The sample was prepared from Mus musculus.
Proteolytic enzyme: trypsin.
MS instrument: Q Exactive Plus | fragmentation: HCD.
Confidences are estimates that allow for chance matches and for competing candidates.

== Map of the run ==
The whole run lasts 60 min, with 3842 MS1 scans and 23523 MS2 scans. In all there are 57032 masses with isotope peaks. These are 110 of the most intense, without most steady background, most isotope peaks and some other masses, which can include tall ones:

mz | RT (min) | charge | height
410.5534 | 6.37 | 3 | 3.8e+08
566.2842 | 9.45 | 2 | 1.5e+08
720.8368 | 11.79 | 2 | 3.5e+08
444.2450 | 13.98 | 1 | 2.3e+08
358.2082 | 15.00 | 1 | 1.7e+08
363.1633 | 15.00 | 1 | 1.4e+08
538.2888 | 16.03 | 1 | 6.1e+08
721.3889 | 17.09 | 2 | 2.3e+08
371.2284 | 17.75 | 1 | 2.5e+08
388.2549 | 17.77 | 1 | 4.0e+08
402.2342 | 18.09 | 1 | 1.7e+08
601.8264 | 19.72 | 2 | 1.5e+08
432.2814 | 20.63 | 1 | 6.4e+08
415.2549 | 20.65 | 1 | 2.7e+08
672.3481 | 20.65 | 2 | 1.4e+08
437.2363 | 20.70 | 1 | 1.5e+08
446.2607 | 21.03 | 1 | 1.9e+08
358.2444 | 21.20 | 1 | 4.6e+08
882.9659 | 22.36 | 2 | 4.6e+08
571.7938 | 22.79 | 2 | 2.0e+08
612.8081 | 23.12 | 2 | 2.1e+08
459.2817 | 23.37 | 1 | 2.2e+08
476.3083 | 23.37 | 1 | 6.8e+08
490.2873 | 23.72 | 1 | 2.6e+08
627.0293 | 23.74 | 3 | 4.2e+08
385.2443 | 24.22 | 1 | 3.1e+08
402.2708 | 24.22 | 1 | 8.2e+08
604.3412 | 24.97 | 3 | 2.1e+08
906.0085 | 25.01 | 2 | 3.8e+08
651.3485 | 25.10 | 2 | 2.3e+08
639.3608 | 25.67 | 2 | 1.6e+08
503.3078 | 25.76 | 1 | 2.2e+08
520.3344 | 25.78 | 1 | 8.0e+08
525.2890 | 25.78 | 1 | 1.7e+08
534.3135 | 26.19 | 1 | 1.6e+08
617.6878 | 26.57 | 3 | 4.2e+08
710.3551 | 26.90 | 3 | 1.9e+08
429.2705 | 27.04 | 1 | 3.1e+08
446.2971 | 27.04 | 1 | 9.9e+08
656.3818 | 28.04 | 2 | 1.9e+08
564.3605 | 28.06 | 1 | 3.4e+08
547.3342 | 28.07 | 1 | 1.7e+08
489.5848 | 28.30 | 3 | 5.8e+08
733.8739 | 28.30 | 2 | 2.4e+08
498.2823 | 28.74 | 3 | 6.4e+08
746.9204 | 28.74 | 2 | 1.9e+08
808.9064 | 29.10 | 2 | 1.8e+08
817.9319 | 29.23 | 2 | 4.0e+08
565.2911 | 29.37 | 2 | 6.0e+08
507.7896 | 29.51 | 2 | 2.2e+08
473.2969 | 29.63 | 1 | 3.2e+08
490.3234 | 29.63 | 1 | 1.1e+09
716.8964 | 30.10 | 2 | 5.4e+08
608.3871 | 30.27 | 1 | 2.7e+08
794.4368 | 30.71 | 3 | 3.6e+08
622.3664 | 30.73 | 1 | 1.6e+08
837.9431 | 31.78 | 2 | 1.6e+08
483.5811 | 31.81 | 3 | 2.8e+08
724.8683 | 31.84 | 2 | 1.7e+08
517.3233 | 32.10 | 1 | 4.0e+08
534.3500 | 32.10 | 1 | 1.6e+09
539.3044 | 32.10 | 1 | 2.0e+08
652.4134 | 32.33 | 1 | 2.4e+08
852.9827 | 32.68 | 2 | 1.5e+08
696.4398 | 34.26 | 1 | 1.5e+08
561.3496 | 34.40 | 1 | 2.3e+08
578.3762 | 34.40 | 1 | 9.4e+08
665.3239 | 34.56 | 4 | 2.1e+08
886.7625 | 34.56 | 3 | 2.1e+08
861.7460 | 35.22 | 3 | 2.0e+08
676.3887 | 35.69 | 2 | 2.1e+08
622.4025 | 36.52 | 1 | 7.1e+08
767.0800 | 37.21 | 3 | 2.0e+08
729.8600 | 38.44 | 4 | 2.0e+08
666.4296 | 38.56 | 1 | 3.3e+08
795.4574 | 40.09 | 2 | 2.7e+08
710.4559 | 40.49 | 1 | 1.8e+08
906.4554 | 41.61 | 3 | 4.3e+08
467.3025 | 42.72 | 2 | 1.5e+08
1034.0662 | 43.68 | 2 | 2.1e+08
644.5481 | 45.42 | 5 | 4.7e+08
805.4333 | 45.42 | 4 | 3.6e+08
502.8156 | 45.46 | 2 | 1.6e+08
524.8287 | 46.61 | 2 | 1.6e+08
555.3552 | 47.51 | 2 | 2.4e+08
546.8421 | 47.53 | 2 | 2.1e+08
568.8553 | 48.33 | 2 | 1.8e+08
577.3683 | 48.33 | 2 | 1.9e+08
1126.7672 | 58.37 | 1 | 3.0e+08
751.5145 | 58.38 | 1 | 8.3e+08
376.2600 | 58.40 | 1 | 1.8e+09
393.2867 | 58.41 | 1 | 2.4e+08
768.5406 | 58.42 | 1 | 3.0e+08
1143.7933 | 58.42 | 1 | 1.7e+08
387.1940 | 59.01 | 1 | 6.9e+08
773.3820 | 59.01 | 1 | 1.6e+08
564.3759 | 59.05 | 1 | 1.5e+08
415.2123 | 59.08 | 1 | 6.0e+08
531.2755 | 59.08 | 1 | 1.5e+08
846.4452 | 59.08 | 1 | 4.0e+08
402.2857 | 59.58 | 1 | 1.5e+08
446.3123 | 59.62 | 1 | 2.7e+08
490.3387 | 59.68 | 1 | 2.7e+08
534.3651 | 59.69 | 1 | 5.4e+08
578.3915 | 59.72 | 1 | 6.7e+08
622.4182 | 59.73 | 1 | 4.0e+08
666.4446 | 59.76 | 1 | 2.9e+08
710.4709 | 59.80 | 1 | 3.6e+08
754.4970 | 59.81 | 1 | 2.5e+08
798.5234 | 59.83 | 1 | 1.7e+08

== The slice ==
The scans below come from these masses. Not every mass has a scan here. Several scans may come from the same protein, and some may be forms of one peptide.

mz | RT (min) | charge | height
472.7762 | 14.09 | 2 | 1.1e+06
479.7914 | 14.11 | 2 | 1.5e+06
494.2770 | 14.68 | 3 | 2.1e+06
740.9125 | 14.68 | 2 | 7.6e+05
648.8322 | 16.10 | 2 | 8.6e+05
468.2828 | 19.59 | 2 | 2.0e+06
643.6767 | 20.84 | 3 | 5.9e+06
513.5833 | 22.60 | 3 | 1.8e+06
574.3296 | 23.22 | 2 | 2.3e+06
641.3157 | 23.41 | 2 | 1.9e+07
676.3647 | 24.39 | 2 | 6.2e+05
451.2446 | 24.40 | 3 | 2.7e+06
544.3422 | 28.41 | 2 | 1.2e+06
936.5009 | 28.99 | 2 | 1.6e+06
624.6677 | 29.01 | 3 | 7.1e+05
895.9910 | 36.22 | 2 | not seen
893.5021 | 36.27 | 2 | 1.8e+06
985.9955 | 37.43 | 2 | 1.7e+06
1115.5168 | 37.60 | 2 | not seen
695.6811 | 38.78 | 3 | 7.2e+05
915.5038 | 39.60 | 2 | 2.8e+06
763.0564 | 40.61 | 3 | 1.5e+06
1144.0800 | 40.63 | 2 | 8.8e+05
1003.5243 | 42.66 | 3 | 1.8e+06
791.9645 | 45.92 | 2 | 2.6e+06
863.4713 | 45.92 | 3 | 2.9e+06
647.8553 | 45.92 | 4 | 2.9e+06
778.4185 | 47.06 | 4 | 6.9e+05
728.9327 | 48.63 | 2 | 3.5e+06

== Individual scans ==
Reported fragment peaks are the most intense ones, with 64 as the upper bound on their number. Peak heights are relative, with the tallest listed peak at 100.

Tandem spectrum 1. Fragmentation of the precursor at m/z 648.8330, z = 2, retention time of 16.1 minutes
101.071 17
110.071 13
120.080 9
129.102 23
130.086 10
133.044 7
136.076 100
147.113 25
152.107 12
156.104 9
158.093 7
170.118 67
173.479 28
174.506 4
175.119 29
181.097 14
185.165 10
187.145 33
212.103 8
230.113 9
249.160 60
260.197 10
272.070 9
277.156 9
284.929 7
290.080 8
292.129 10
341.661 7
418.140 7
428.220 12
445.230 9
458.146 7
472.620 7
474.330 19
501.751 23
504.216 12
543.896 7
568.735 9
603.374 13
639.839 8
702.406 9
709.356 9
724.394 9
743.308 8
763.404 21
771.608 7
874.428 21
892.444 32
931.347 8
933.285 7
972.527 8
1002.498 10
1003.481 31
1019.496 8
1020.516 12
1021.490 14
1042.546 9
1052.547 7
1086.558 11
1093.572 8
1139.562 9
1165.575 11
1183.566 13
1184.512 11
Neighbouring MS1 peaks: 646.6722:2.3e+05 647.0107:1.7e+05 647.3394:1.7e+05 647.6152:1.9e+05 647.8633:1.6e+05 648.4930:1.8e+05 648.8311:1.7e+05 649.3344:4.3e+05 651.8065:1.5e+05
Possible peptides:
1) LYQEC(+57.02)EK(+86.04)LK (90%)
From: Heat shock 70 kDa protein 4L (Hspa4l, P48722)
Annotated peaks: 136.076 = imm Y; 249.160 = a2; 892.444 = y6; 1003.481 = y7-NH3; 147.113 = y1; 501.751 = y7-H2O 2+; 129.102 = y1-H2O; 763.404 = y5; 874.428 = y6-H2O; 474.330 = y3; 101.071 = imm Q; 1183.566 = y8; 603.374 = y4; 1020.516 = y7; 504.216 = internal C(+57.02)EK(+86.04); 1165.575 = y8-H2O; 130.086 = y1-NH3; 260.197 = y2; 292.129 = internal YQ; 1002.498 = y7-H2O; 277.156 = b2; 272.070 = internal EC(+57.02)-H2O; 290.080 = internal EC(+57.02); 418.140 = internal QEC(+57.02); 133.044 = imm C(cam)

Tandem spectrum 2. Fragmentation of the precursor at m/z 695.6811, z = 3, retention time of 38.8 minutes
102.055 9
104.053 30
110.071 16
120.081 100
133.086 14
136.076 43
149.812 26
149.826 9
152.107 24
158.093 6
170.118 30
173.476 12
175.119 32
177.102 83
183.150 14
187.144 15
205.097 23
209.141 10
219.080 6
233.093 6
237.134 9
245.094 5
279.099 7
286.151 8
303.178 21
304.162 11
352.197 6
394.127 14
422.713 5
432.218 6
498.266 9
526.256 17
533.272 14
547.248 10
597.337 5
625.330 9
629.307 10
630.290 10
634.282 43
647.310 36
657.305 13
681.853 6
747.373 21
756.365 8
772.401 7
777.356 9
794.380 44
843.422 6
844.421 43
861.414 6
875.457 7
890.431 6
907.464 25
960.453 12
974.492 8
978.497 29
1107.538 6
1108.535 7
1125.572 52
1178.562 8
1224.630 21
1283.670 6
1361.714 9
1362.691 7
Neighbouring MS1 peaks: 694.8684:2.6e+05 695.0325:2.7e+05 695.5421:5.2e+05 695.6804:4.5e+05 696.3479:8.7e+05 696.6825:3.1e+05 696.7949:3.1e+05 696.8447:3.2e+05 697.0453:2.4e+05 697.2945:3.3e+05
Possible peptides:
1) GFMSSK(+86.04)HVFALFNTEQR (90%)
From: Dynamin-3 (Dnm3, Q8BZ98)
Annotated peaks: 120.081 = imm F; 177.102 = a2; 1125.572 = y9; 794.380 = y6; 647.310 = y5; 175.119 = y1; 104.053 = imm M; 978.497 = y8; 907.464 = y7; 205.097 = b2; 303.178 = y2; 1224.630 = y10; 110.071 = imm H; 533.272 = y4; 960.453 = b8; 629.307 = y5-H2O; 630.290 = y5-NH3; 209.141 = internal HV-CO; 1361.714 = y11; 237.134 = internal HV; 102.055 = imm E; 777.356 = y6-NH3; 286.151 = y2-NH3; 1178.562 = b10; 875.457 = y14 2+; 1108.535 = y9-NH3; 890.431 = y7-NH3; 158.093 = y1-NH3; 219.080 = internal MS; 352.197 = internal K(+86.04)H; 1107.538 = b9; 432.218 = y3

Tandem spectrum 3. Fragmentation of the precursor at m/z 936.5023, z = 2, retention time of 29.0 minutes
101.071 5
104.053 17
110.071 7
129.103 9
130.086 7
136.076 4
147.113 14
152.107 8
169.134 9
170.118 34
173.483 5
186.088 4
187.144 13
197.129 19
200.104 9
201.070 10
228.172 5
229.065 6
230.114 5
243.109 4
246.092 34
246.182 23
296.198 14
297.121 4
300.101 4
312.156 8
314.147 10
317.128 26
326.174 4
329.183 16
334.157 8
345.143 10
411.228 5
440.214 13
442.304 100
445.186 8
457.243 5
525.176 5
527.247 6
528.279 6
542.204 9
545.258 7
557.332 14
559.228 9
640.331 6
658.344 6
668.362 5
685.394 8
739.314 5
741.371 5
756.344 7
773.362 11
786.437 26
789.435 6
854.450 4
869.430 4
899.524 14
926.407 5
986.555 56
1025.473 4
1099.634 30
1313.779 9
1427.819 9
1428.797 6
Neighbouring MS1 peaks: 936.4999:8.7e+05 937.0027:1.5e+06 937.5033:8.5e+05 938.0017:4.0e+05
Possible peptides:
1) MNAQNK(+86.04)LSLTQDPVVK (90%)
From: Heat shock 70 kDa protein 4L (Hspa4l, P48722)
Annotated peaks: 442.304 = y4; 986.555 = y9; 246.092 = b2; 1099.634 = y10; 317.128 = b3; 786.437 = y7; 246.182 = y2; 197.129 = internal PV; 104.053 = imm M; 329.183 = internal NK(+86.04); 899.524 = y8; 557.332 = y5; 296.198 = internal PVV; 147.113 = y1; 440.214 = internal QDPV; 773.362 = b6; 314.147 = internal NAQ; 345.143 = internal TQD; 542.204 = b5-NH3; 1313.779 = y11; 169.134 = internal PV-CO; 1427.819 = y12; 200.104 = internal AQ; 559.228 = b5; 129.103 = y1-H2O; 312.156 = internal DPV; 685.394 = y6; 445.186 = b4; 130.086 = y1-NH3; 756.344 = b6-NH3; 528.279 = internal AQNK(+86.04); 658.344 = b11 2+; 229.065 = b2-NH3; 668.362 = y6-NH3; 457.243 = internal QNK(+86.04); 228.172 = y2-H2O; 411.228 = internal DPVV; 101.071 = imm Q; 230.114 = internal TQ; 243.109 = internal QN; 186.088 = internal NA; 869.430 = b7-NH3; 854.450 = b15-H2O 2+; 300.101 = b3-NH3

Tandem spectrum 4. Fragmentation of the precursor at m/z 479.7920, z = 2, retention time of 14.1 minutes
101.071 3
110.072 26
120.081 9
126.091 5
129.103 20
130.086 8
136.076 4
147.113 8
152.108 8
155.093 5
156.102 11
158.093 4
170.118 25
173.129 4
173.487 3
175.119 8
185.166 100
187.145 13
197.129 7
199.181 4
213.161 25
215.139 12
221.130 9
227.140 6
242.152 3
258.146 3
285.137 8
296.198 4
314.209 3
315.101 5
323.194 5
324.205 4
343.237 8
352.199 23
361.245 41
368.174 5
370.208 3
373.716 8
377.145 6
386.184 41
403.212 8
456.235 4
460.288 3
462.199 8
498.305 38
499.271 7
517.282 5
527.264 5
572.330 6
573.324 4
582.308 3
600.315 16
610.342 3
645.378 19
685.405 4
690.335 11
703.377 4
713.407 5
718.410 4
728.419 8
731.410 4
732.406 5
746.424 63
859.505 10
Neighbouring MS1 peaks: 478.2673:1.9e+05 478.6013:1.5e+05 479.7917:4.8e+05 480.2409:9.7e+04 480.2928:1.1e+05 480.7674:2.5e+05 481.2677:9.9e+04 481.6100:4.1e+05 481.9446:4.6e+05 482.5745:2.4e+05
Possible peptides:
1) VITFHK(+86.04)K (90%)
From: Heat shock 70 kDa protein 4L (Hspa4l, P48722)
Annotated peaks: 185.166 = a2; 746.424 = y5; 361.245 = y2; 386.184 = internal TFH; 498.305 = y3; 110.072 = imm H; 213.161 = b2; 352.199 = internal HK(+86.04); 129.103 = y1-H2O; 645.378 = y4; 600.315 = internal TFHK(+86.04); 187.145 = internal IT-CO; 215.139 = internal IT; 859.505 = y6; 120.081 = imm F; 147.113 = y1; 130.086 = y1-NH3; 373.716 = y5 2+; 728.419 = y5-H2O; 285.137 = internal FH; 343.237 = y2-H2O; 197.129 = internal IT-H2O; 499.271 = internal FHK(+86.04); 368.174 = internal TFH-H2O; 323.194 = y4 2+; 296.198 = b3-H2O; 324.205 = internal HK(+86.04)-CO; 314.209 = b3

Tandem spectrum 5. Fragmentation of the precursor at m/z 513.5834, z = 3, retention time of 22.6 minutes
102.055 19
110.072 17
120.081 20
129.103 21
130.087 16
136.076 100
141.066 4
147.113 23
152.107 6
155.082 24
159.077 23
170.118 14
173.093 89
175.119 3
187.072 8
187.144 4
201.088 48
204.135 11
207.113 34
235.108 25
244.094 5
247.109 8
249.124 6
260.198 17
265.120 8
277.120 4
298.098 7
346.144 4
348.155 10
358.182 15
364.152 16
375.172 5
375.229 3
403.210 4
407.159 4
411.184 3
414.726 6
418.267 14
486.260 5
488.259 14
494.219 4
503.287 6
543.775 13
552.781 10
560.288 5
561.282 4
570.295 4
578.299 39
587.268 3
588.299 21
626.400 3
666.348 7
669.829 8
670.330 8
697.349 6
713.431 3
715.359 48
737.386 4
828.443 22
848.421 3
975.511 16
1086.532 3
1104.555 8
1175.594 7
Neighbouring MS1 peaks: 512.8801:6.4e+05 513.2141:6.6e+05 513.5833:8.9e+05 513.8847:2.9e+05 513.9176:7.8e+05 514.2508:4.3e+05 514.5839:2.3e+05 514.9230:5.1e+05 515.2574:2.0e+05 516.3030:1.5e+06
Possible peptides:
1) AEYAEFLHC(+57.02)K(+86.04)GK (90%)
From: Dynamin-3 (Dnm3, Q8BZ98)
Annotated peaks: 136.076 = imm Y; 173.093 = a2; 715.359 = y5; 201.088 = b2; 578.299 = y4; 207.113 = internal YA-CO; 235.108 = internal YA; 147.113 = y1; 828.443 = y6; 129.103 = y1-H2O; 588.299 = y9 2+; 120.081 = imm F; 102.055 = imm E; 110.072 = imm H; 364.152 = b3; 975.511 = y7; 130.087 = y1-NH3; 358.182 = y5 2+; 488.259 = y7 2+; 418.267 = y3; 543.775 = y8-H2O 2+; 204.135 = y2; 348.155 = internal AEF; 552.781 = y8 2+; 1104.555 = y8; 670.330 = y10 2+ iso1; 669.829 = y10 2+; 298.098 = internal HC(+57.02); 1175.594 = y9; 414.726 = y6 2+; 249.124 = internal EF-CO; 375.172 = internal C(+57.02)K(+86.04); 560.288 = y4-H2O; 277.120 = internal EF; 346.144 = b3-H2O; 411.184 = internal LHC(+57.02)

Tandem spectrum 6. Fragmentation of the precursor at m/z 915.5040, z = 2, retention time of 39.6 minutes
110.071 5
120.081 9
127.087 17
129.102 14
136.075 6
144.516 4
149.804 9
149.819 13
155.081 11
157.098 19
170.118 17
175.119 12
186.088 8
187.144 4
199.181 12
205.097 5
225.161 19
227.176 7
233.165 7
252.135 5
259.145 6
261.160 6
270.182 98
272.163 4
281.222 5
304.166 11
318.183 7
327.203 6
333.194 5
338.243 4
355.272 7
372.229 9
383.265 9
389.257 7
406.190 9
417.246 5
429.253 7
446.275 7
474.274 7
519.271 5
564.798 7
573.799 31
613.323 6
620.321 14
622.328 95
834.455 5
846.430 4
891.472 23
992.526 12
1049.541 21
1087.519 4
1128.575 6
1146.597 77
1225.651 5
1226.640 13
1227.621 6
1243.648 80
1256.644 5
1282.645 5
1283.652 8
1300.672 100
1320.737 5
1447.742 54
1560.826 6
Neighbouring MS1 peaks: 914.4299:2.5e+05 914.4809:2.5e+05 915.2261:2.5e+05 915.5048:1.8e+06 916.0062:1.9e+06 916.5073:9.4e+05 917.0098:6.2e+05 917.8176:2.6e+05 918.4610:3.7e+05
Possible peptides:
1) GVLLFGPPGTGK(+86.04)TLC(+57.02)AR (90%)
From: 26S proteasome regulatory subunit 7 (Psmc2, P46471)
Annotated peaks: 1300.672 = y12; 270.182 = b3; 622.328 = y11 2+; 1243.648 = y11; 1146.597 = y10; 1447.742 = y13; 573.799 = y10 2+; 891.472 = y7; 1049.541 = y9; 157.098 = b2; 127.087 = internal GP-CO; 129.102 = a2; 620.321 = y5; 199.181 = internal LL-CO; 175.119 = y1; 992.526 = y8; 155.081 = internal GP; 383.265 = b4; 406.190 = y3; 120.081 = imm F; 1283.652 = y12-NH3; 564.798 = y10-H2O 2+; 318.183 = internal LFG; 233.165 = internal LF-CO; 355.272 = a4; 227.176 = internal LL; 261.160 = internal LF; 1560.826 = y14; 613.323 = y11-H2O 2+; 252.135 = internal GPP; 519.271 = y4; 205.097 = internal FG; 834.455 = y6; 272.163 = internal GK(+86.04)

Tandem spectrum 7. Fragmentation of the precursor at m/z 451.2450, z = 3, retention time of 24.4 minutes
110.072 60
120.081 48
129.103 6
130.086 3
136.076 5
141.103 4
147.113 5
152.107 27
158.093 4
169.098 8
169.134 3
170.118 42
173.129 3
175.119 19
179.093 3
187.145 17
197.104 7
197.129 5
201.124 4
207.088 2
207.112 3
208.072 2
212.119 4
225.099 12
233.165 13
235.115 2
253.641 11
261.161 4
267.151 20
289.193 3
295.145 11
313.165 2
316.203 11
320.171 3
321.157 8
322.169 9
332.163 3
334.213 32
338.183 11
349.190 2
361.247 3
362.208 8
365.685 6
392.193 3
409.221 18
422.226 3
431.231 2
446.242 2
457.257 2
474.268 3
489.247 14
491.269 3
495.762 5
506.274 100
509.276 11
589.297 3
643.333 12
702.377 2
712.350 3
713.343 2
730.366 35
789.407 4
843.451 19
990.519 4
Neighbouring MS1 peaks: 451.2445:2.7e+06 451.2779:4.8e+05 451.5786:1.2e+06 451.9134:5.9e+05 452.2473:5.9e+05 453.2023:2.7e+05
Possible peptides:
1) K(+86.04)FFLSHPAYR (90%)
From: Dynamin-3 (Dnm3, Q8BZ98) (or a close relative)
Annotated peaks: 506.274 = y4; 110.072 = imm H; 120.081 = imm F; 730.366 = y6; 334.213 = a2; 267.151 = internal FF-CO; 175.119 = y1; 843.451 = y7; 409.221 = y3; 187.145 = a1; 489.247 = y4-NH3; 233.165 = internal FL-CO; 225.099 = internal SH; 643.333 = y5; 253.641 = y4 2+; 338.183 = y2; 295.145 = internal FF; 509.276 = b3; 322.169 = y5 2+; 321.157 = y2-NH3; 169.098 = internal PA; 362.208 = b2; 197.104 = internal SH-CO; 365.685 = y6 2+; 136.076 = imm Y; 495.762 = y8 2+; 141.103 = internal PA-CO; 158.093 = y1-NH3; 261.161 = internal FL; 201.124 = internal LS; 990.519 = y8; 422.226 = y7 2+; 332.163 = internal PAY; 320.171 = y2-H2O; 491.269 = b3-H2O; 173.129 = internal LS-CO; 392.193 = y3-NH3; 712.350 = y6-H2O; 207.088 = internal SH-H2O; 713.343 = y6-NH3

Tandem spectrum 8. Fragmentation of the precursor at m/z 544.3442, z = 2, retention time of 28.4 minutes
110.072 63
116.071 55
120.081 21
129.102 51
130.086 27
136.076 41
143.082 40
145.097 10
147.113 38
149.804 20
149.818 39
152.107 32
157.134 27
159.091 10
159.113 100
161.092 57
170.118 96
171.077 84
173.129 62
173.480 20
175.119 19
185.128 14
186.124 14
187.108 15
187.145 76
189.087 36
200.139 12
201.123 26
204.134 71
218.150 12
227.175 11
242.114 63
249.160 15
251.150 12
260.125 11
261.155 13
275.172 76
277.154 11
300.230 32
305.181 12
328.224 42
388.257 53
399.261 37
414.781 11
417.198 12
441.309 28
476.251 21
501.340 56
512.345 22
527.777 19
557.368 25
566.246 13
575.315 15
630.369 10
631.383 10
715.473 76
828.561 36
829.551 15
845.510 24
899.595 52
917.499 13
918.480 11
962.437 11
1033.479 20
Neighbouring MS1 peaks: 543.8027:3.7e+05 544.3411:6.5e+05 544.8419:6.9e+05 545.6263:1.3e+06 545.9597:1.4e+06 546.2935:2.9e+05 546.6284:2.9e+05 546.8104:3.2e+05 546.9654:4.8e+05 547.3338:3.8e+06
Possible peptides:
1) STALK(+86.04)ILAGK (90%)
From: ATP-binding cassette sub-family E member 1 (Abce1, P61222)
Annotated peaks: 171.077 = b2-H2O; 275.172 = y3; 715.473 = y6; 204.134 = y2; 242.114 = b3-H2O; 161.092 = a2; 501.340 = y5; 388.257 = y4; 899.595 = y8; 129.102 = y1-H2O; 147.113 = y1; 399.261 = internal ALK(+86.04); 828.561 = y7; 189.087 = b2; 441.309 = internal LK(+86.04)I; 130.086 = y1-NH3; 512.345 = internal ALK(+86.04)I; 187.108 = y2-NH3; 186.124 = y2-H2O; 260.125 = b3; 414.781 = y7 2+

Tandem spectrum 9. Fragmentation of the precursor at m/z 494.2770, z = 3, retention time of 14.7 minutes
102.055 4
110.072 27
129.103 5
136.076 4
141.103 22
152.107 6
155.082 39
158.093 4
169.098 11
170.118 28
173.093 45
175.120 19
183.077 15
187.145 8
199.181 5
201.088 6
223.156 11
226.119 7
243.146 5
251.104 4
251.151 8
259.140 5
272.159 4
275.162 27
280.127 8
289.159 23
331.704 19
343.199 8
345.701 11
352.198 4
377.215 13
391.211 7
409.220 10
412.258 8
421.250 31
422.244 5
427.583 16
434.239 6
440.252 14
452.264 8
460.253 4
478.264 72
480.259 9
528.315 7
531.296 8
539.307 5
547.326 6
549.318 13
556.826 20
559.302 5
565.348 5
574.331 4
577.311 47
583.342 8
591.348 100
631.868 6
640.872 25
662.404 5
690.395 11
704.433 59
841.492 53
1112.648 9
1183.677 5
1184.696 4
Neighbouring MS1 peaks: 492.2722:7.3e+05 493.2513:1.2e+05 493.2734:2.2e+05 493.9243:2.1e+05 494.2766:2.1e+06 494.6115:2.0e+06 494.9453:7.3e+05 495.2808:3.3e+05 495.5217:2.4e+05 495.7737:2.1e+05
Possible peptides:
1) EAPAGK(+86.04)HIITTTR (90%)
From: 3'(2'),5'-bisphosphate nucleotidase 1 (Bpnt1, Q9Z0S1)
Annotated peaks: 591.348 = y5; 478.264 = y4; 704.433 = y6; 841.492 = y7; 577.311 = internal PAGK(+86.04)H; 173.093 = a2; 421.250 = y7 2+; 110.072 = imm H; 640.872 = y11 2+; 141.103 = internal AP-CO; 556.826 = y9 2+; 175.120 = y1; 427.583 = y11 3+; 183.077 = b2-H2O; 440.252 = internal PAGK(+86.04); 377.215 = y3; 169.098 = internal AP; 223.156 = internal HI-CO; 690.395 = internal PAGK(+86.04)HI; 409.220 = internal GK(+86.04)H; 480.259 = internal AGK(+86.04)H; 1112.648 = y9; 251.151 = internal HI; 583.342 = y10-H2O 2+; 343.199 = internal AGK(+86.04); 280.127 = b3-H2O; 528.315 = y8 2+; 226.119 = internal PAG; 201.088 = b2; 631.868 = y11-H2O 2+; 259.140 = y2-NH3; 1183.677 = y10; 352.198 = internal K(+86.04)H; 158.093 = y1-NH3; 272.159 = internal GK(+86.04); 460.253 = y4-H2O; 102.055 = a1

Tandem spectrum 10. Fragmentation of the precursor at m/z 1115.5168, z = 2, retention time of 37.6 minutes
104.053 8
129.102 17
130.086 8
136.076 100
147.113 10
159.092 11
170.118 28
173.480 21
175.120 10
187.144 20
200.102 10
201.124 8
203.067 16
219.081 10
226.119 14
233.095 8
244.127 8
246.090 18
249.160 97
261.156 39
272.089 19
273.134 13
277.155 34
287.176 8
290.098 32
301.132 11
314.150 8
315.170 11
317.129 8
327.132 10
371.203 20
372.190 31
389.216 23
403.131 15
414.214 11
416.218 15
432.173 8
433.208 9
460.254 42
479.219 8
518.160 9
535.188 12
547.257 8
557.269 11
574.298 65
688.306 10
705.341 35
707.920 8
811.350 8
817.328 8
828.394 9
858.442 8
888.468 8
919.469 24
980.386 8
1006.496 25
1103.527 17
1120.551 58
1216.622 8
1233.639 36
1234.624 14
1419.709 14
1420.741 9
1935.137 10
Possible peptides:
1) YISDSMNWLNSK(+86.04)MNAQNK (90%)
From: Heat shock 70 kDa protein 4L (Hspa4l, P48722)
Annotated peaks: 136.076 = imm Y; 249.160 = a2; 574.298 = y5; 1120.551 = y9; 460.254 = y4; 261.156 = y2; 1233.639 = y10; 705.341 = y6; 277.155 = b2; 290.098 = internal SDS; 372.190 = y3-NH3; 1006.496 = y8; 919.469 = y7; 389.216 = y3; 371.203 = y3-H2O; 272.089 = internal SDS-H2O; 246.090 = internal MN; 129.102 = y1-H2O; 1103.527 = y9-NH3; 203.067 = internal SD; 416.218 = internal NSK(+86.04); 1419.709 = y11; 273.134 = internal NW-CO; 414.214 = internal NWL; 301.132 = internal NW; 159.092 = imm W; 315.170 = internal LNS; 557.269 = y5-NH3; 219.081 = internal SM; 200.102 = internal AQ; 688.306 = y6-NH3; 147.113 = y1; 130.086 = y1-NH3; 479.219 = b4; 547.257 = internal NSK(+86.04)M; 201.124 = internal IS; 244.127 = y2-NH3; 317.129 = internal MNA; 314.150 = internal NAQ; 104.053 = imm M; 432.173 = internal MNW; 980.386 = b8-NH3; 1216.622 = y10-NH3

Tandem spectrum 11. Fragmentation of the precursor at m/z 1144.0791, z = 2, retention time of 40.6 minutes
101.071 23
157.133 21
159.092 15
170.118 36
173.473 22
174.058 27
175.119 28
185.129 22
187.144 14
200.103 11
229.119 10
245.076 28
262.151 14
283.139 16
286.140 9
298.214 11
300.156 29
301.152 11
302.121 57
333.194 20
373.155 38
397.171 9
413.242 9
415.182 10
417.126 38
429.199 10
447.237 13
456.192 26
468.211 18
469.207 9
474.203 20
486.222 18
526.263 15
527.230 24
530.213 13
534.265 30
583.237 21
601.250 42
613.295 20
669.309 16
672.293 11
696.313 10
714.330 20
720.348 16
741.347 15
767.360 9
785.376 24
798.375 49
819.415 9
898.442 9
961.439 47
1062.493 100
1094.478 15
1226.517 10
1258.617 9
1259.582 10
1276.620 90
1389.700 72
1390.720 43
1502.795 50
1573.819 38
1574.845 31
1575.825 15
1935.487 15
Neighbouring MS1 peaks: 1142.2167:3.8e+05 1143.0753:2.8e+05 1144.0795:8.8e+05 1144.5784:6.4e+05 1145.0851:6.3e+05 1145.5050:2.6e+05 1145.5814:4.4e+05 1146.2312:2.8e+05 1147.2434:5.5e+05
Possible peptides:
1) ALDEGDIALLK(+86.04)TYGQSTYSR (90%)
From: 26S proteasome regulatory subunit 7 (Psmc2, P46471)
Annotated peaks: 1062.493 = y9; 1276.620 = y10; 1389.700 = y11; 1502.795 = y12; 798.375 = y7; 961.439 = y8; 601.250 = b6; 1573.819 = y13; 417.126 = internal DEGD; 300.156 = b3; 245.076 = internal DE; 175.119 = y1; 785.376 = b8; 101.071 = imm Q; 185.129 = b2; 157.133 = a2; 583.237 = b6-H2O; 714.330 = b7; 613.295 = y5; 468.211 = b5-H2O; 486.222 = b5; 741.347 = y6; 526.263 = y4; 262.151 = y2; 298.214 = internal IAL; 229.119 = internal LD; 1259.582 = y10-NH3; 415.182 = internal LDEG; 429.199 = b4; 696.313 = b7-H2O; 286.140 = internal GDI; 767.360 = b8-H2O; 413.242 = internal DIAL; 898.442 = b9; 1258.617 = y10-H2O

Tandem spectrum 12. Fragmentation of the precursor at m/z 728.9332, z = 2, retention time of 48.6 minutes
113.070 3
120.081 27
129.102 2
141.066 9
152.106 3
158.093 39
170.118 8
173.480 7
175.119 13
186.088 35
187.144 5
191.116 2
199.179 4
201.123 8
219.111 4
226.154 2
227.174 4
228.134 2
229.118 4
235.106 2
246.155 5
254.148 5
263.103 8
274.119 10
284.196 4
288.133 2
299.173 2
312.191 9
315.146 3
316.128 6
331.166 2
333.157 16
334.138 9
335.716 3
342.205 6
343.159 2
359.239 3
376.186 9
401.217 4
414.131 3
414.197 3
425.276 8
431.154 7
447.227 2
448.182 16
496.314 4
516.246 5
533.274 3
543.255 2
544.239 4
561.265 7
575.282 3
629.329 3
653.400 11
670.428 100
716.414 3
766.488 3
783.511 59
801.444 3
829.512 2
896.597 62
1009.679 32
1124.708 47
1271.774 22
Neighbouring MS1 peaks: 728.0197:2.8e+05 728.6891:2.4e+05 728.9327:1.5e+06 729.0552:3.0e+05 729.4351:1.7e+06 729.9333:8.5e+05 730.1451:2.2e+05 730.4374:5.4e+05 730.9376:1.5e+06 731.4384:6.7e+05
Possible peptides:
1) NAFDLLLPK(+86.04)LAR (90%)
From: Adenylosuccinate lyase (Adsl, P54822)
Annotated peaks: 670.428 = y5; 896.597 = y7; 783.511 = y6; 1124.708 = y9; 158.093 = a2; 186.088 = b2; 1009.679 = y8; 120.081 = imm F; 1271.774 = y10; 448.182 = b4; 333.157 = b3; 175.119 = y1; 653.400 = y5-NH3; 376.186 = internal FDL; 312.191 = internal PK(+86.04); 334.138 = internal AFD; 425.276 = internal LPK(+86.04); 201.123 = internal DL-CO; 263.103 = internal FD; 431.154 = b4-NH3; 561.265 = b5; 316.128 = b3-NH3; 342.205 = internal DLL; 246.155 = y2; 229.118 = internal DL; 199.179 = internal LL-CO; 284.196 = internal PK(+86.04)-CO; 227.174 = internal LL; 219.111 = internal AF; 496.314 = internal PK(+86.04)LA; 544.239 = b5-NH3; 359.239 = y3; 533.274 = a5; 315.146 = b3-H2O; 766.488 = y6-NH3; 191.116 = internal AF-CO; 235.106 = internal FD-CO; 543.255 = b5-H2O; 447.227 = internal AFDL

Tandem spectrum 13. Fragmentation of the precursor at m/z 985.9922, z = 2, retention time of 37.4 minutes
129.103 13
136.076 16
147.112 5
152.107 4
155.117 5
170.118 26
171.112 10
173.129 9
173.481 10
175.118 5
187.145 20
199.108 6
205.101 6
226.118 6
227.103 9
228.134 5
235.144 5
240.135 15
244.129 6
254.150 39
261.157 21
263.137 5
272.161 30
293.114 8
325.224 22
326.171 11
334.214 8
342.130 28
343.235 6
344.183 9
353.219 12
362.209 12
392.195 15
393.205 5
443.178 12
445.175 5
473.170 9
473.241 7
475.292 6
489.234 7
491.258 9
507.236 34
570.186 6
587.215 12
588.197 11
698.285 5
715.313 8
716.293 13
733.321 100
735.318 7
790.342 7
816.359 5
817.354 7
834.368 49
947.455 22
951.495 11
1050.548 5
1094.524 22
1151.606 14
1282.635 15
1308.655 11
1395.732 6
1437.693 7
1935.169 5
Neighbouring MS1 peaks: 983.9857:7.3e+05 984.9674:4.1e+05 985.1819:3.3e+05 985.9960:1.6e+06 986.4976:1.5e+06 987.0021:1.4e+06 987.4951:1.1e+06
Possible peptides:
1) LGTVYEK(+86.04)FITPEDMNK (90%)
From: Heat shock 70 kDa protein 4L (Hspa4l, P48722)
Annotated peaks: 733.321 = y6; 834.368 = y7; 254.150 = b3-H2O; 272.161 = b3; 342.130 = internal PED; 947.455 = y8; 1094.524 = y9; 261.157 = y2; 136.076 = imm Y; 392.195 = y3; 716.293 = y6-NH3; 129.103 = y1-H2O; 587.215 = internal PEDMN; 353.219 = b4-H2O; 362.209 = internal K(+86.04)F; 443.178 = internal TPED; 326.171 = internal EK(+86.04)-H2O; 1308.655 = y10; 171.112 = b2; 344.183 = internal EK(+86.04); 473.170 = internal PEDM; 227.103 = internal PE; 715.313 = y6-H2O; 293.114 = internal YE; 334.214 = internal K(+86.04)F-CO; 1437.693 = y11; 244.129 = y2-NH3; 199.108 = internal TP; 475.292 = internal K(+86.04)FI; 816.359 = y7-H2O; 235.144 = internal VY-CO; 147.112 = y1; 263.137 = internal VY

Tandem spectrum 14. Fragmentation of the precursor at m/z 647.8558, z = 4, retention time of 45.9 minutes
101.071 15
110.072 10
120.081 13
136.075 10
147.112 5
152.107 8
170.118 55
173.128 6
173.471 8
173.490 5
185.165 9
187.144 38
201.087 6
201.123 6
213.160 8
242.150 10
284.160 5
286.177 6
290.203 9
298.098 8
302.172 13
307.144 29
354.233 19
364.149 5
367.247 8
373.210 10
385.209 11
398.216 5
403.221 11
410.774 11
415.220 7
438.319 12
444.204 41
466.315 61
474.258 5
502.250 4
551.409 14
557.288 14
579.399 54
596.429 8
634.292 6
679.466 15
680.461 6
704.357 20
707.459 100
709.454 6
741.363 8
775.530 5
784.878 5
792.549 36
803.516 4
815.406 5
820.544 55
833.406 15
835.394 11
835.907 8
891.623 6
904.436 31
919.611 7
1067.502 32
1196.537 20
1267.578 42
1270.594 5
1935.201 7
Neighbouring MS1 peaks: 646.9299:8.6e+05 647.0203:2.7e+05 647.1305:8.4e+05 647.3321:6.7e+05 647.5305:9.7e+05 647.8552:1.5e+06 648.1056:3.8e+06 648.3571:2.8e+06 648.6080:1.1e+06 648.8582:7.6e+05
Possible peptides:
1) RPLVLQLVTSK(+86.04)AEYAEFLHC(+57.02)K (90%)
From: Dynamin-3 (Dnm3, Q8BZ98)
Annotated peaks: 707.459 = b6; 466.315 = b4; 820.544 = b7; 579.399 = b5; 1267.578 = y10; 444.204 = y3; 792.549 = a7; 1067.502 = y8; 904.436 = y7; 307.144 = y2; 1196.537 = y9; 704.357 = y5; 354.233 = b6 2+; 833.406 = y6; 679.466 = a6; 101.071 = imm Q; 557.288 = y4; 302.172 = internal SK(+86.04); 120.081 = imm F; 438.319 = a4; 410.774 = b7 2+; 403.221 = internal TSK(+86.04); 835.394 = y13 2+; 385.209 = internal TSK(+86.04)-H2O; 110.072 = imm H; 373.210 = internal SK(+86.04)A; 242.150 = internal LQ; 136.075 = imm Y; 185.165 = internal LV-CO; 290.203 = b5 2+; 367.247 = b3; 741.363 = y11 2+; 298.098 = internal HC(+57.02); 213.160 = internal LV; 415.220 = internal K(+86.04)AE; 919.611 = b8; 634.292 = y10 2+; 201.087 = internal AE; 286.177 = internal K(+86.04)A; 173.128 = internal VT-CO; 201.123 = internal VT; 784.878 = y12 2+; 474.258 = internal TSK(+86.04)A; 147.112 = y1; 284.160 = internal SK(+86.04)-H2O; 364.149 = internal AEY; 502.250 = internal SK(+86.04)AE; 803.516 = b7-NH3

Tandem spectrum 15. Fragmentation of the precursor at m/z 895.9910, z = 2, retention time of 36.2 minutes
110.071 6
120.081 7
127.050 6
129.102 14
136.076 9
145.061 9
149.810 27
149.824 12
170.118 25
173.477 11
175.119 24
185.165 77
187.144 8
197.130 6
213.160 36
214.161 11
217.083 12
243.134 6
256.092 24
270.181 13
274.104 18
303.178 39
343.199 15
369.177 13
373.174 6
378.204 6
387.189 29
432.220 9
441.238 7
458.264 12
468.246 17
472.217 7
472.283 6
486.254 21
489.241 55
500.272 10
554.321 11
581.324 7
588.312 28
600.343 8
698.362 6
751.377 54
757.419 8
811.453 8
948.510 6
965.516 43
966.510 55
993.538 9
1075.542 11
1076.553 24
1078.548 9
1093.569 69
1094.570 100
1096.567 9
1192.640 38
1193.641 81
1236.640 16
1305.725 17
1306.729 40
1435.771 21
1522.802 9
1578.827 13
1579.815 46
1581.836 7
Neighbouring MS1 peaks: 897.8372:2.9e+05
Possible peptides:
1) VIGSELVQK(+86.04)YVGEGAR (90%)
From: 26S proteasome regulatory subunit 7 (Psmc2, P46471)
Annotated peaks: 185.165 = a2; 1093.569 = y9; 489.241 = y5; 751.377 = y7; 965.516 = y8; 303.178 = y3; 1192.640 = y10; 213.160 = b2; 387.189 = internal IGSE; 588.312 = y6; 1076.553 = y9-NH3; 256.092 = internal GSE-H2O; 175.119 = y1; 486.254 = b5; 274.104 = internal GSE; 1305.725 = y11; 468.246 = b5-H2O; 343.199 = internal QK(+86.04); 1578.827 = y14; 270.181 = b3; 217.083 = internal SE; 458.264 = a5; 1075.542 = y9-H2O; 214.161 = b2 iso1; 432.220 = y4; 136.076 = imm Y; 145.061 = internal GS; 581.324 = b6-H2O; 472.217 = y5-NH3; 127.050 = internal GS-H2O; 243.134 = internal EL; 378.204 = internal K(+86.04)Y

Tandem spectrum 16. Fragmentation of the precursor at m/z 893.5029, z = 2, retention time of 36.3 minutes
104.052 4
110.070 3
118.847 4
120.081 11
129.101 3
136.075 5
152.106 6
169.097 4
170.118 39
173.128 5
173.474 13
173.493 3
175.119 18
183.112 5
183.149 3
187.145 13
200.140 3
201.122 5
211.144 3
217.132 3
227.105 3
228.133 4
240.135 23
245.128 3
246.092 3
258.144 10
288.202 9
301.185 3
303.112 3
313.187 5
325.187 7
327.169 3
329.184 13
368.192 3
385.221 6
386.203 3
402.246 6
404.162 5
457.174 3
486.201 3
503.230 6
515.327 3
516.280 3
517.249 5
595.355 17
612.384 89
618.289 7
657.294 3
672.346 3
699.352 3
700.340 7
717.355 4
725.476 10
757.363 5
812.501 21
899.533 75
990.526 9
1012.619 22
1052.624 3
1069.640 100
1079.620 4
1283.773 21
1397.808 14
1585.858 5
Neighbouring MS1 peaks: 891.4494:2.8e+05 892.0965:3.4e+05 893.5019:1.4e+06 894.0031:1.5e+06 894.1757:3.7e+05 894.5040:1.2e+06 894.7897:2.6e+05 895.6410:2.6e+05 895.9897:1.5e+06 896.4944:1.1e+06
Possible peptides:
1) VTGMNK(+86.04)GISSIPINLR (90%)
From: Dynamin-3 (Dnm3, Q8BZ98)
Annotated peaks: 1069.640 = y10; 612.384 = y5; 899.533 = y8; 240.135 = b3-H2O; 1012.619 = y9; 812.501 = y7; 1283.773 = y11; 175.119 = y1; 595.355 = y5-NH3; 1397.808 = y12; 329.184 = internal NK(+86.04); 725.476 = y6; 258.144 = b3; 288.202 = y2; 700.340 = b6-NH3; 325.187 = internal PIN; 385.221 = y3-NH3; 503.230 = b5; 402.246 = y3; 757.363 = b7-NH3; 1585.858 = y14; 173.128 = a2; 201.122 = b2; 404.162 = internal TGMN; 183.112 = b2-H2O; 717.355 = b6; 228.133 = internal IN; 104.052 = imm M; 183.149 = internal IP-CO; 486.201 = b5-NH3; 386.203 = internal NK(+86.04)G; 515.327 = y4; 200.140 = internal IN-CO; 211.144 = internal IP; 699.352 = b6-H2O; 301.185 = internal NK(+86.04)-CO; 1052.624 = y10-NH3; 246.092 = internal MN; 303.112 = internal GMN

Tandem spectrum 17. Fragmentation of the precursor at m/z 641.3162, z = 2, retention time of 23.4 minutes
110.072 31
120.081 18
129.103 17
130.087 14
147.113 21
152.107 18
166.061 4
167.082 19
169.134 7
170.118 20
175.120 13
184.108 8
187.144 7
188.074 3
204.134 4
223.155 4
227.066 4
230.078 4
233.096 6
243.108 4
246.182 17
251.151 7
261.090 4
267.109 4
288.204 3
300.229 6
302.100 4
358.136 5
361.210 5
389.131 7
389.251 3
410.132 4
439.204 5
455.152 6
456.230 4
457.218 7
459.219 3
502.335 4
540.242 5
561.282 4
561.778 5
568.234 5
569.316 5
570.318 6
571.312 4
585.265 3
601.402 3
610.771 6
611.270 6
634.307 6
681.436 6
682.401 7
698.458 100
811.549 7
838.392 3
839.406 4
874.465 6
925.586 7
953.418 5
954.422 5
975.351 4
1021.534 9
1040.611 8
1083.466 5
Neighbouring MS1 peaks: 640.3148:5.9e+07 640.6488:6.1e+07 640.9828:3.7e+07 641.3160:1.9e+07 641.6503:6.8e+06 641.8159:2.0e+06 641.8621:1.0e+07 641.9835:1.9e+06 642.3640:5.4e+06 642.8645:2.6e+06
Possible peptides:
1) MEFNEK(+86.04)ELR (35%)
From: Dynamin-3 (Dnm3, Q8BZ98), if the peptide is right
Annotated peaks: 120.081 = imm F; 175.120 = y1; 1021.534 = y7; 874.465 = y6; 233.096 = a2; 261.090 = b2; 288.204 = y2

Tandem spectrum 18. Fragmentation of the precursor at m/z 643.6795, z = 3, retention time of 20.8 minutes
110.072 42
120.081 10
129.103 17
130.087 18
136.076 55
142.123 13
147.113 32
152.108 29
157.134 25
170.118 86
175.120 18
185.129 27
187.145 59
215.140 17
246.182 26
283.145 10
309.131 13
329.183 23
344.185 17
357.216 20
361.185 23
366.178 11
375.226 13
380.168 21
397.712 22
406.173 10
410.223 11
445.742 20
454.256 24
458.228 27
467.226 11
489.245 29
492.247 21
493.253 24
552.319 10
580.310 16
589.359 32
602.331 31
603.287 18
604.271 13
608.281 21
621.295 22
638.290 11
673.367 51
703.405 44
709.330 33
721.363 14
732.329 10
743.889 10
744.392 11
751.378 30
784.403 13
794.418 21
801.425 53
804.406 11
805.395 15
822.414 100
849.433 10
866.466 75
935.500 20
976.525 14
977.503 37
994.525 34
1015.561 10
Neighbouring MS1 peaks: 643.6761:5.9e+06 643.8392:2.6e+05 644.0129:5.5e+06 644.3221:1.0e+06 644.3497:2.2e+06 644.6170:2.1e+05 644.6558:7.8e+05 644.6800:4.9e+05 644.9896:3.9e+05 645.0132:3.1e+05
Possible peptides:
1) LTDIHGNALQYNK(+86.04)EVK (90%)
From: 3'(2'),5'-bisphosphate nucleotidase 1 (Bpnt1, Q9Z0S1)
Annotated peaks: 822.414 = b8; 866.466 = y6; 187.145 = a2; 136.076 = imm Y; 703.405 = y5; 110.072 = imm H; 977.503 = y7-NH3; 994.525 = y7; 147.113 = y1; 589.359 = y4; 751.378 = b7; 185.129 = internal AL; 458.228 = internal NK(+86.04)E; 246.182 = y2; 157.134 = internal AL-CO; 329.183 = internal NK(+86.04); 621.295 = internal YNK(+86.04)E; 492.247 = internal YNK(+86.04); 380.168 = internal HGNA; 794.418 = a8; 935.500 = b9; 357.216 = y3-H2O; 130.087 = y1-NH3; 129.103 = y1-H2O; 215.140 = b2; 344.185 = internal K(+86.04)E; 580.310 = b5; 805.395 = b8-NH3; 309.131 = internal HGN; 375.226 = y3; 467.226 = internal TDIH; 804.406 = b8-H2O; 366.178 = internal DIH; 744.392 = y12 2+ iso1; 406.173 = internal QYN; 743.889 = y12 2+; 849.433 = y6-NH3; 552.319 = a5

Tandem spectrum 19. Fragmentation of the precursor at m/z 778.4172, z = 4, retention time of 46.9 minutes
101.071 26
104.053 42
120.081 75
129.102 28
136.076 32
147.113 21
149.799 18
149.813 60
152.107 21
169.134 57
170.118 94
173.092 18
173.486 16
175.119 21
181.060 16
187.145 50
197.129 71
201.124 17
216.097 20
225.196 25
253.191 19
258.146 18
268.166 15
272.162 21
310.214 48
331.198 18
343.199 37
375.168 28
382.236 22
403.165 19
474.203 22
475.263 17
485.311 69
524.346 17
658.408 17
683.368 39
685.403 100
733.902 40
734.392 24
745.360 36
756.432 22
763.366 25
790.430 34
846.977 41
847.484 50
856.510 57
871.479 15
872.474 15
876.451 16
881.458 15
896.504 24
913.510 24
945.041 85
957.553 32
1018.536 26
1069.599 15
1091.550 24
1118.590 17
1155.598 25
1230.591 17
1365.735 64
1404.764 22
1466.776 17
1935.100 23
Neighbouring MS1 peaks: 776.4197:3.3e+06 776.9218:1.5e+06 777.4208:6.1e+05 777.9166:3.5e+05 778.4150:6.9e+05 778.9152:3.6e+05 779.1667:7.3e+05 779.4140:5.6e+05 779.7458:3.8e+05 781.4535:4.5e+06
Possible peptides:
1) ESGFAGK(+86.04)ISQMPVILTPLHFDRDPLQK (90%)
From: GMP synthase [glutamine-hydrolyzing] (Gmps, Q3THK7)
Annotated peaks: 945.041 = y16 2+; 120.081 = imm F; 485.311 = y4; 1365.735 = y11; 847.484 = y14 2+ iso1; 310.214 = internal PVI; 104.053 = imm M; 846.977 = y14 2+; 733.902 = y12 2+; 683.368 = y11 2+; 343.199 = internal AGK(+86.04); 745.360 = b7-H2O; 790.430 = y13 2+; 129.102 = y1-H2O; 1018.536 = y8; 101.071 = imm Q; 763.366 = b7; 1155.598 = y9; 1091.550 = b10; 896.504 = y15 2+; 756.432 = y6; 474.203 = b5-H2O; 147.113 = y1; 403.165 = b4-H2O; 258.146 = y2-NH3; 1466.776 = y12; 524.346 = internal PVILT; 876.451 = b8; 871.479 = y7

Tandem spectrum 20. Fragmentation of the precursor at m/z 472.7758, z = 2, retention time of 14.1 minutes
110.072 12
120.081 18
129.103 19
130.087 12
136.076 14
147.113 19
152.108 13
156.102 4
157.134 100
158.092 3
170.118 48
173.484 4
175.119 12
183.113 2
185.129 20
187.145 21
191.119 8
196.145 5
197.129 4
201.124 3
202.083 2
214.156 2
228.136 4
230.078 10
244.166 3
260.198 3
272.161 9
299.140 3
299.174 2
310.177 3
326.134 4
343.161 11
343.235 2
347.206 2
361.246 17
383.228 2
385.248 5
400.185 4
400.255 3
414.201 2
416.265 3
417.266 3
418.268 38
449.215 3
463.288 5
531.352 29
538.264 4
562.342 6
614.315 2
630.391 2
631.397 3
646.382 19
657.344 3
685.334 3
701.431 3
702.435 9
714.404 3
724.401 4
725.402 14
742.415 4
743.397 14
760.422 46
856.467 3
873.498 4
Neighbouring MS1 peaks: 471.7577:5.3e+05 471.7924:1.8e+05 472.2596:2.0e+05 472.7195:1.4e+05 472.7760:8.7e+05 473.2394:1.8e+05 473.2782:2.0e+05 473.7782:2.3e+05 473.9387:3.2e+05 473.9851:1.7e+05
Possible peptides:
1) ALNDLGK(+86.04)K (90%)
From: Heat shock 70 kDa protein 4L (Hspa4l, P48722)
Annotated peaks: 157.134 = a2; 760.422 = y6; 418.268 = y3; 531.352 = y4; 185.129 = b2; 129.103 = y1-H2O; 646.382 = y5; 147.113 = y1; 361.246 = y2; 743.397 = y6-NH3; 130.087 = y1-NH3; 343.161 = internal LND; 230.078 = internal ND; 272.161 = internal GK(+86.04); 385.248 = internal LGK(+86.04); 228.136 = internal LN; 400.185 = internal NDLG; 742.415 = y6-H2O; 400.255 = y3-H2O; 244.166 = internal GK(+86.04)-CO; 299.174 = b3; 202.083 = internal ND-CO; 343.235 = y2-H2O; 414.201 = b4

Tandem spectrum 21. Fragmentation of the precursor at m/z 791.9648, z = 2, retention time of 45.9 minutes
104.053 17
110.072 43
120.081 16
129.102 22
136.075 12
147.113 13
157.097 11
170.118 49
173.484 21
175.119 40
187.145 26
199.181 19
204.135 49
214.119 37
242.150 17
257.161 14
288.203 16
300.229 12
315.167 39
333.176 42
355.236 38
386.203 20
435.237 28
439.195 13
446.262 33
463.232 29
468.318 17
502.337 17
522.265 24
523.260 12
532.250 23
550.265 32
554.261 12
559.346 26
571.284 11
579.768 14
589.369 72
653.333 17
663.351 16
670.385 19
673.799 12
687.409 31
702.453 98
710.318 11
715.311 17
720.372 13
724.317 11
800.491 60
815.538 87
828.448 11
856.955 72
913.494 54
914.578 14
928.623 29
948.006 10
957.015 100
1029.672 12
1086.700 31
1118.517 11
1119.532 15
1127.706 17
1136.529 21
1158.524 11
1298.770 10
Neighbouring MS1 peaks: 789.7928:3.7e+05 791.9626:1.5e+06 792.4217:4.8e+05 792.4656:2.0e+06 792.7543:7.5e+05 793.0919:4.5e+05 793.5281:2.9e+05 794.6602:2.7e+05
Possible peptides:
1) VGGAGNK(+86.04)IIQLIEGK (90%)
From: 3'(2'),5'-bisphosphate nucleotidase 1 (Bpnt1, Q9Z0S1)
Annotated peaks: 800.491 = y7; 204.135 = y2; 333.176 = y3; 315.167 = y3-H2O; 355.236 = internal IIQ; 214.119 = b3; 446.262 = y4; 687.409 = y6; 559.346 = y5; 129.102 = a2; 386.203 = internal GNK(+86.04); 670.385 = y6-NH3; 468.318 = internal IIQL; 653.333 = b7-NH3; 1127.706 = y9; 439.195 = b6-NH3; 147.113 = y1; 157.097 = b2; 1298.770 = y11

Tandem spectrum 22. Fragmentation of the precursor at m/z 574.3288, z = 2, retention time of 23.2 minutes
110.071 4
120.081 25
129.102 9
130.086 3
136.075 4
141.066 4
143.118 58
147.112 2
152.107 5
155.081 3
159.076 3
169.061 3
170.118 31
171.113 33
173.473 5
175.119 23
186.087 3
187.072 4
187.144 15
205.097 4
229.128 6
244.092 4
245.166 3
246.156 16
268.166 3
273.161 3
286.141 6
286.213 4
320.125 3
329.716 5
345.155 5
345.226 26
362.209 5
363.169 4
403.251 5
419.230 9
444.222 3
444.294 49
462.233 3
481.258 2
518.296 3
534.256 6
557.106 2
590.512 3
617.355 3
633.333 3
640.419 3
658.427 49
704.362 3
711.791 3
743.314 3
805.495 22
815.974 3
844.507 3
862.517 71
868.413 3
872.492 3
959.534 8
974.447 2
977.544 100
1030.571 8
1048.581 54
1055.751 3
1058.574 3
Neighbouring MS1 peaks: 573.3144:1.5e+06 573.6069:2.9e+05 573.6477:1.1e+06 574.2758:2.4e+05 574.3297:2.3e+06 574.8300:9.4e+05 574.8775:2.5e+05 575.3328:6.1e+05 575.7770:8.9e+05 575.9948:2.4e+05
Possible peptides:
1) VADGFK(+86.04)VVAR (90%)
From: GMP synthase [glutamine-hydrolyzing] (Gmps, Q3THK7)
Annotated peaks: 977.544 = y8; 862.517 = y7; 143.118 = a2; 1048.581 = y9; 658.427 = y5; 444.294 = y4; 171.113 = b2; 345.226 = y3; 120.081 = imm F; 175.119 = y1; 805.495 = y6; 246.156 = y2; 419.230 = internal GFK(+86.04); 1030.571 = y9-H2O; 959.534 = y8-H2O; 534.256 = internal DGFK(+86.04); 286.141 = b3; 229.128 = y2-NH3; 362.209 = internal FK(+86.04); 329.716 = y5 2+; 403.251 = y6 2+; 187.072 = internal AD; 205.097 = internal GF; 244.092 = internal ADG; 704.362 = b6; 320.125 = internal DGF; 518.296 = internal GFK(+86.04)V; 159.076 = internal AD-CO

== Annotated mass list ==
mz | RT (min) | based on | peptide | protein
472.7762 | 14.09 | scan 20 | ALNDLGK(+86.04)K | Hspa4l
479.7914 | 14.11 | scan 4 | VITFHK(+86.04)K | Hspa4l
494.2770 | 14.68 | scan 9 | EAPAGK(+86.04)HIITTTR | Bpnt1
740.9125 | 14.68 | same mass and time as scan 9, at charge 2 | EAPAGK(+86.04)HIITTTR | Bpnt1
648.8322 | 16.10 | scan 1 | LYQEC(+57.02)EK(+86.04)LK | Hspa4l
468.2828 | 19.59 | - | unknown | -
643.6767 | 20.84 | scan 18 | LTDIHGNALQYNK(+86.04)EVK | Bpnt1
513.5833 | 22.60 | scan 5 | AEYAEFLHC(+57.02)K(+86.04)GK | Dnm3
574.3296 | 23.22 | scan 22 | VADGFK(+86.04)VVAR | Gmps
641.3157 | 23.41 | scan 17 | MEFNEK(+86.04)ELR (only a guess) | Dnm3, if the peptide is right
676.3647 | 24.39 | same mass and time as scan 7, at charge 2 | K(+86.04)FFLSHPAYR | Dnm3 (or a close relative)
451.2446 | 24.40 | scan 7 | K(+86.04)FFLSHPAYR | Dnm3 (or a close relative)
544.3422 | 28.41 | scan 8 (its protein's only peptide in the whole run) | STALK(+86.04)ILAGK | Abce1 (rests on one peptide)
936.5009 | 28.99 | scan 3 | MNAQNK(+86.04)LSLTQDPVVK | Hspa4l
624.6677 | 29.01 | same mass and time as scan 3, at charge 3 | MNAQNK(+86.04)LSLTQDPVVK | Hspa4l
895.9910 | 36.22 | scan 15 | VIGSELVQK(+86.04)YVGEGAR | Psmc2
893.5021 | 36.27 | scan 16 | VTGMNK(+86.04)GISSIPINLR | Dnm3
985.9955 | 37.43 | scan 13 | LGTVYEK(+86.04)FITPEDMNK | Hspa4l
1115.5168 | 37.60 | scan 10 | YISDSMNWLNSK(+86.04)MNAQNK | Hspa4l
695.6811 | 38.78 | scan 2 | GFMSSK(+86.04)HVFALFNTEQR | Dnm3
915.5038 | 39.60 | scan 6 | GVLLFGPPGTGK(+86.04)TLC(+57.02)AR | Psmc2
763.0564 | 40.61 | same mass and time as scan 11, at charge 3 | ALDEGDIALLK(+86.04)TYGQSTYSR | Psmc2
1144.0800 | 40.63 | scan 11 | ALDEGDIALLK(+86.04)TYGQSTYSR | Psmc2
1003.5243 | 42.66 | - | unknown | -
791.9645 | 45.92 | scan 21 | VGGAGNK(+86.04)IIQLIEGK | Bpnt1
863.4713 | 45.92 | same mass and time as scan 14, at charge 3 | RPLVLQLVTSK(+86.04)AEYAEFLHC(+57.02)K | Dnm3
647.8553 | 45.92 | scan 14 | RPLVLQLVTSK(+86.04)AEYAEFLHC(+57.02)K | Dnm3
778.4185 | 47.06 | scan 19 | ESGFAGK(+86.04)ISQMPVILTPLHFDRDPLQK | Gmps
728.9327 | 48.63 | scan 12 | NAFDLLLPK(+86.04)LAR | Adsl

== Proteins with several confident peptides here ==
- Scans 1, 3, 4, 10, 13 and 20: 6 peptides of Heat shock 70 kDa protein 4L (Hspa4l, P48722). These scans cover residues 266-274, 431-437, 635-650, 701-708 and 740-767 of its 838 residues.
- Scans 2, 5, 7, 14 and 16: 5 peptides of Dynamin-3 (Dnm3, Q8BZ98). These scans cover residues 67-89, 108-123, 257-266 and 574-590 of its 863 residues. 1 of the peptides could also come from a close relative. Scan 17 may belong here too.
- Scans 6, 11 and 15: 3 peptides of 26S proteasome regulatory subunit 7 (Psmc2, P46471). These scans cover residues 24-43, 211-227 and 240-255 of its 433 residues.
- Scans 9, 18 and 21: 3 peptides of 3'(2'),5'-bisphosphate nucleotidase 1 (Bpnt1, Q9Z0S1). These scans cover residues 184-196, 218-232 and 262-277 of its 308 residues.
- Scans 19 and 22: 2 peptides of GMP synthase [glutamine-hydrolyzing] (Gmps, Q3THK7). These scans cover residues 160-169 and 601-627 of its 693 residues.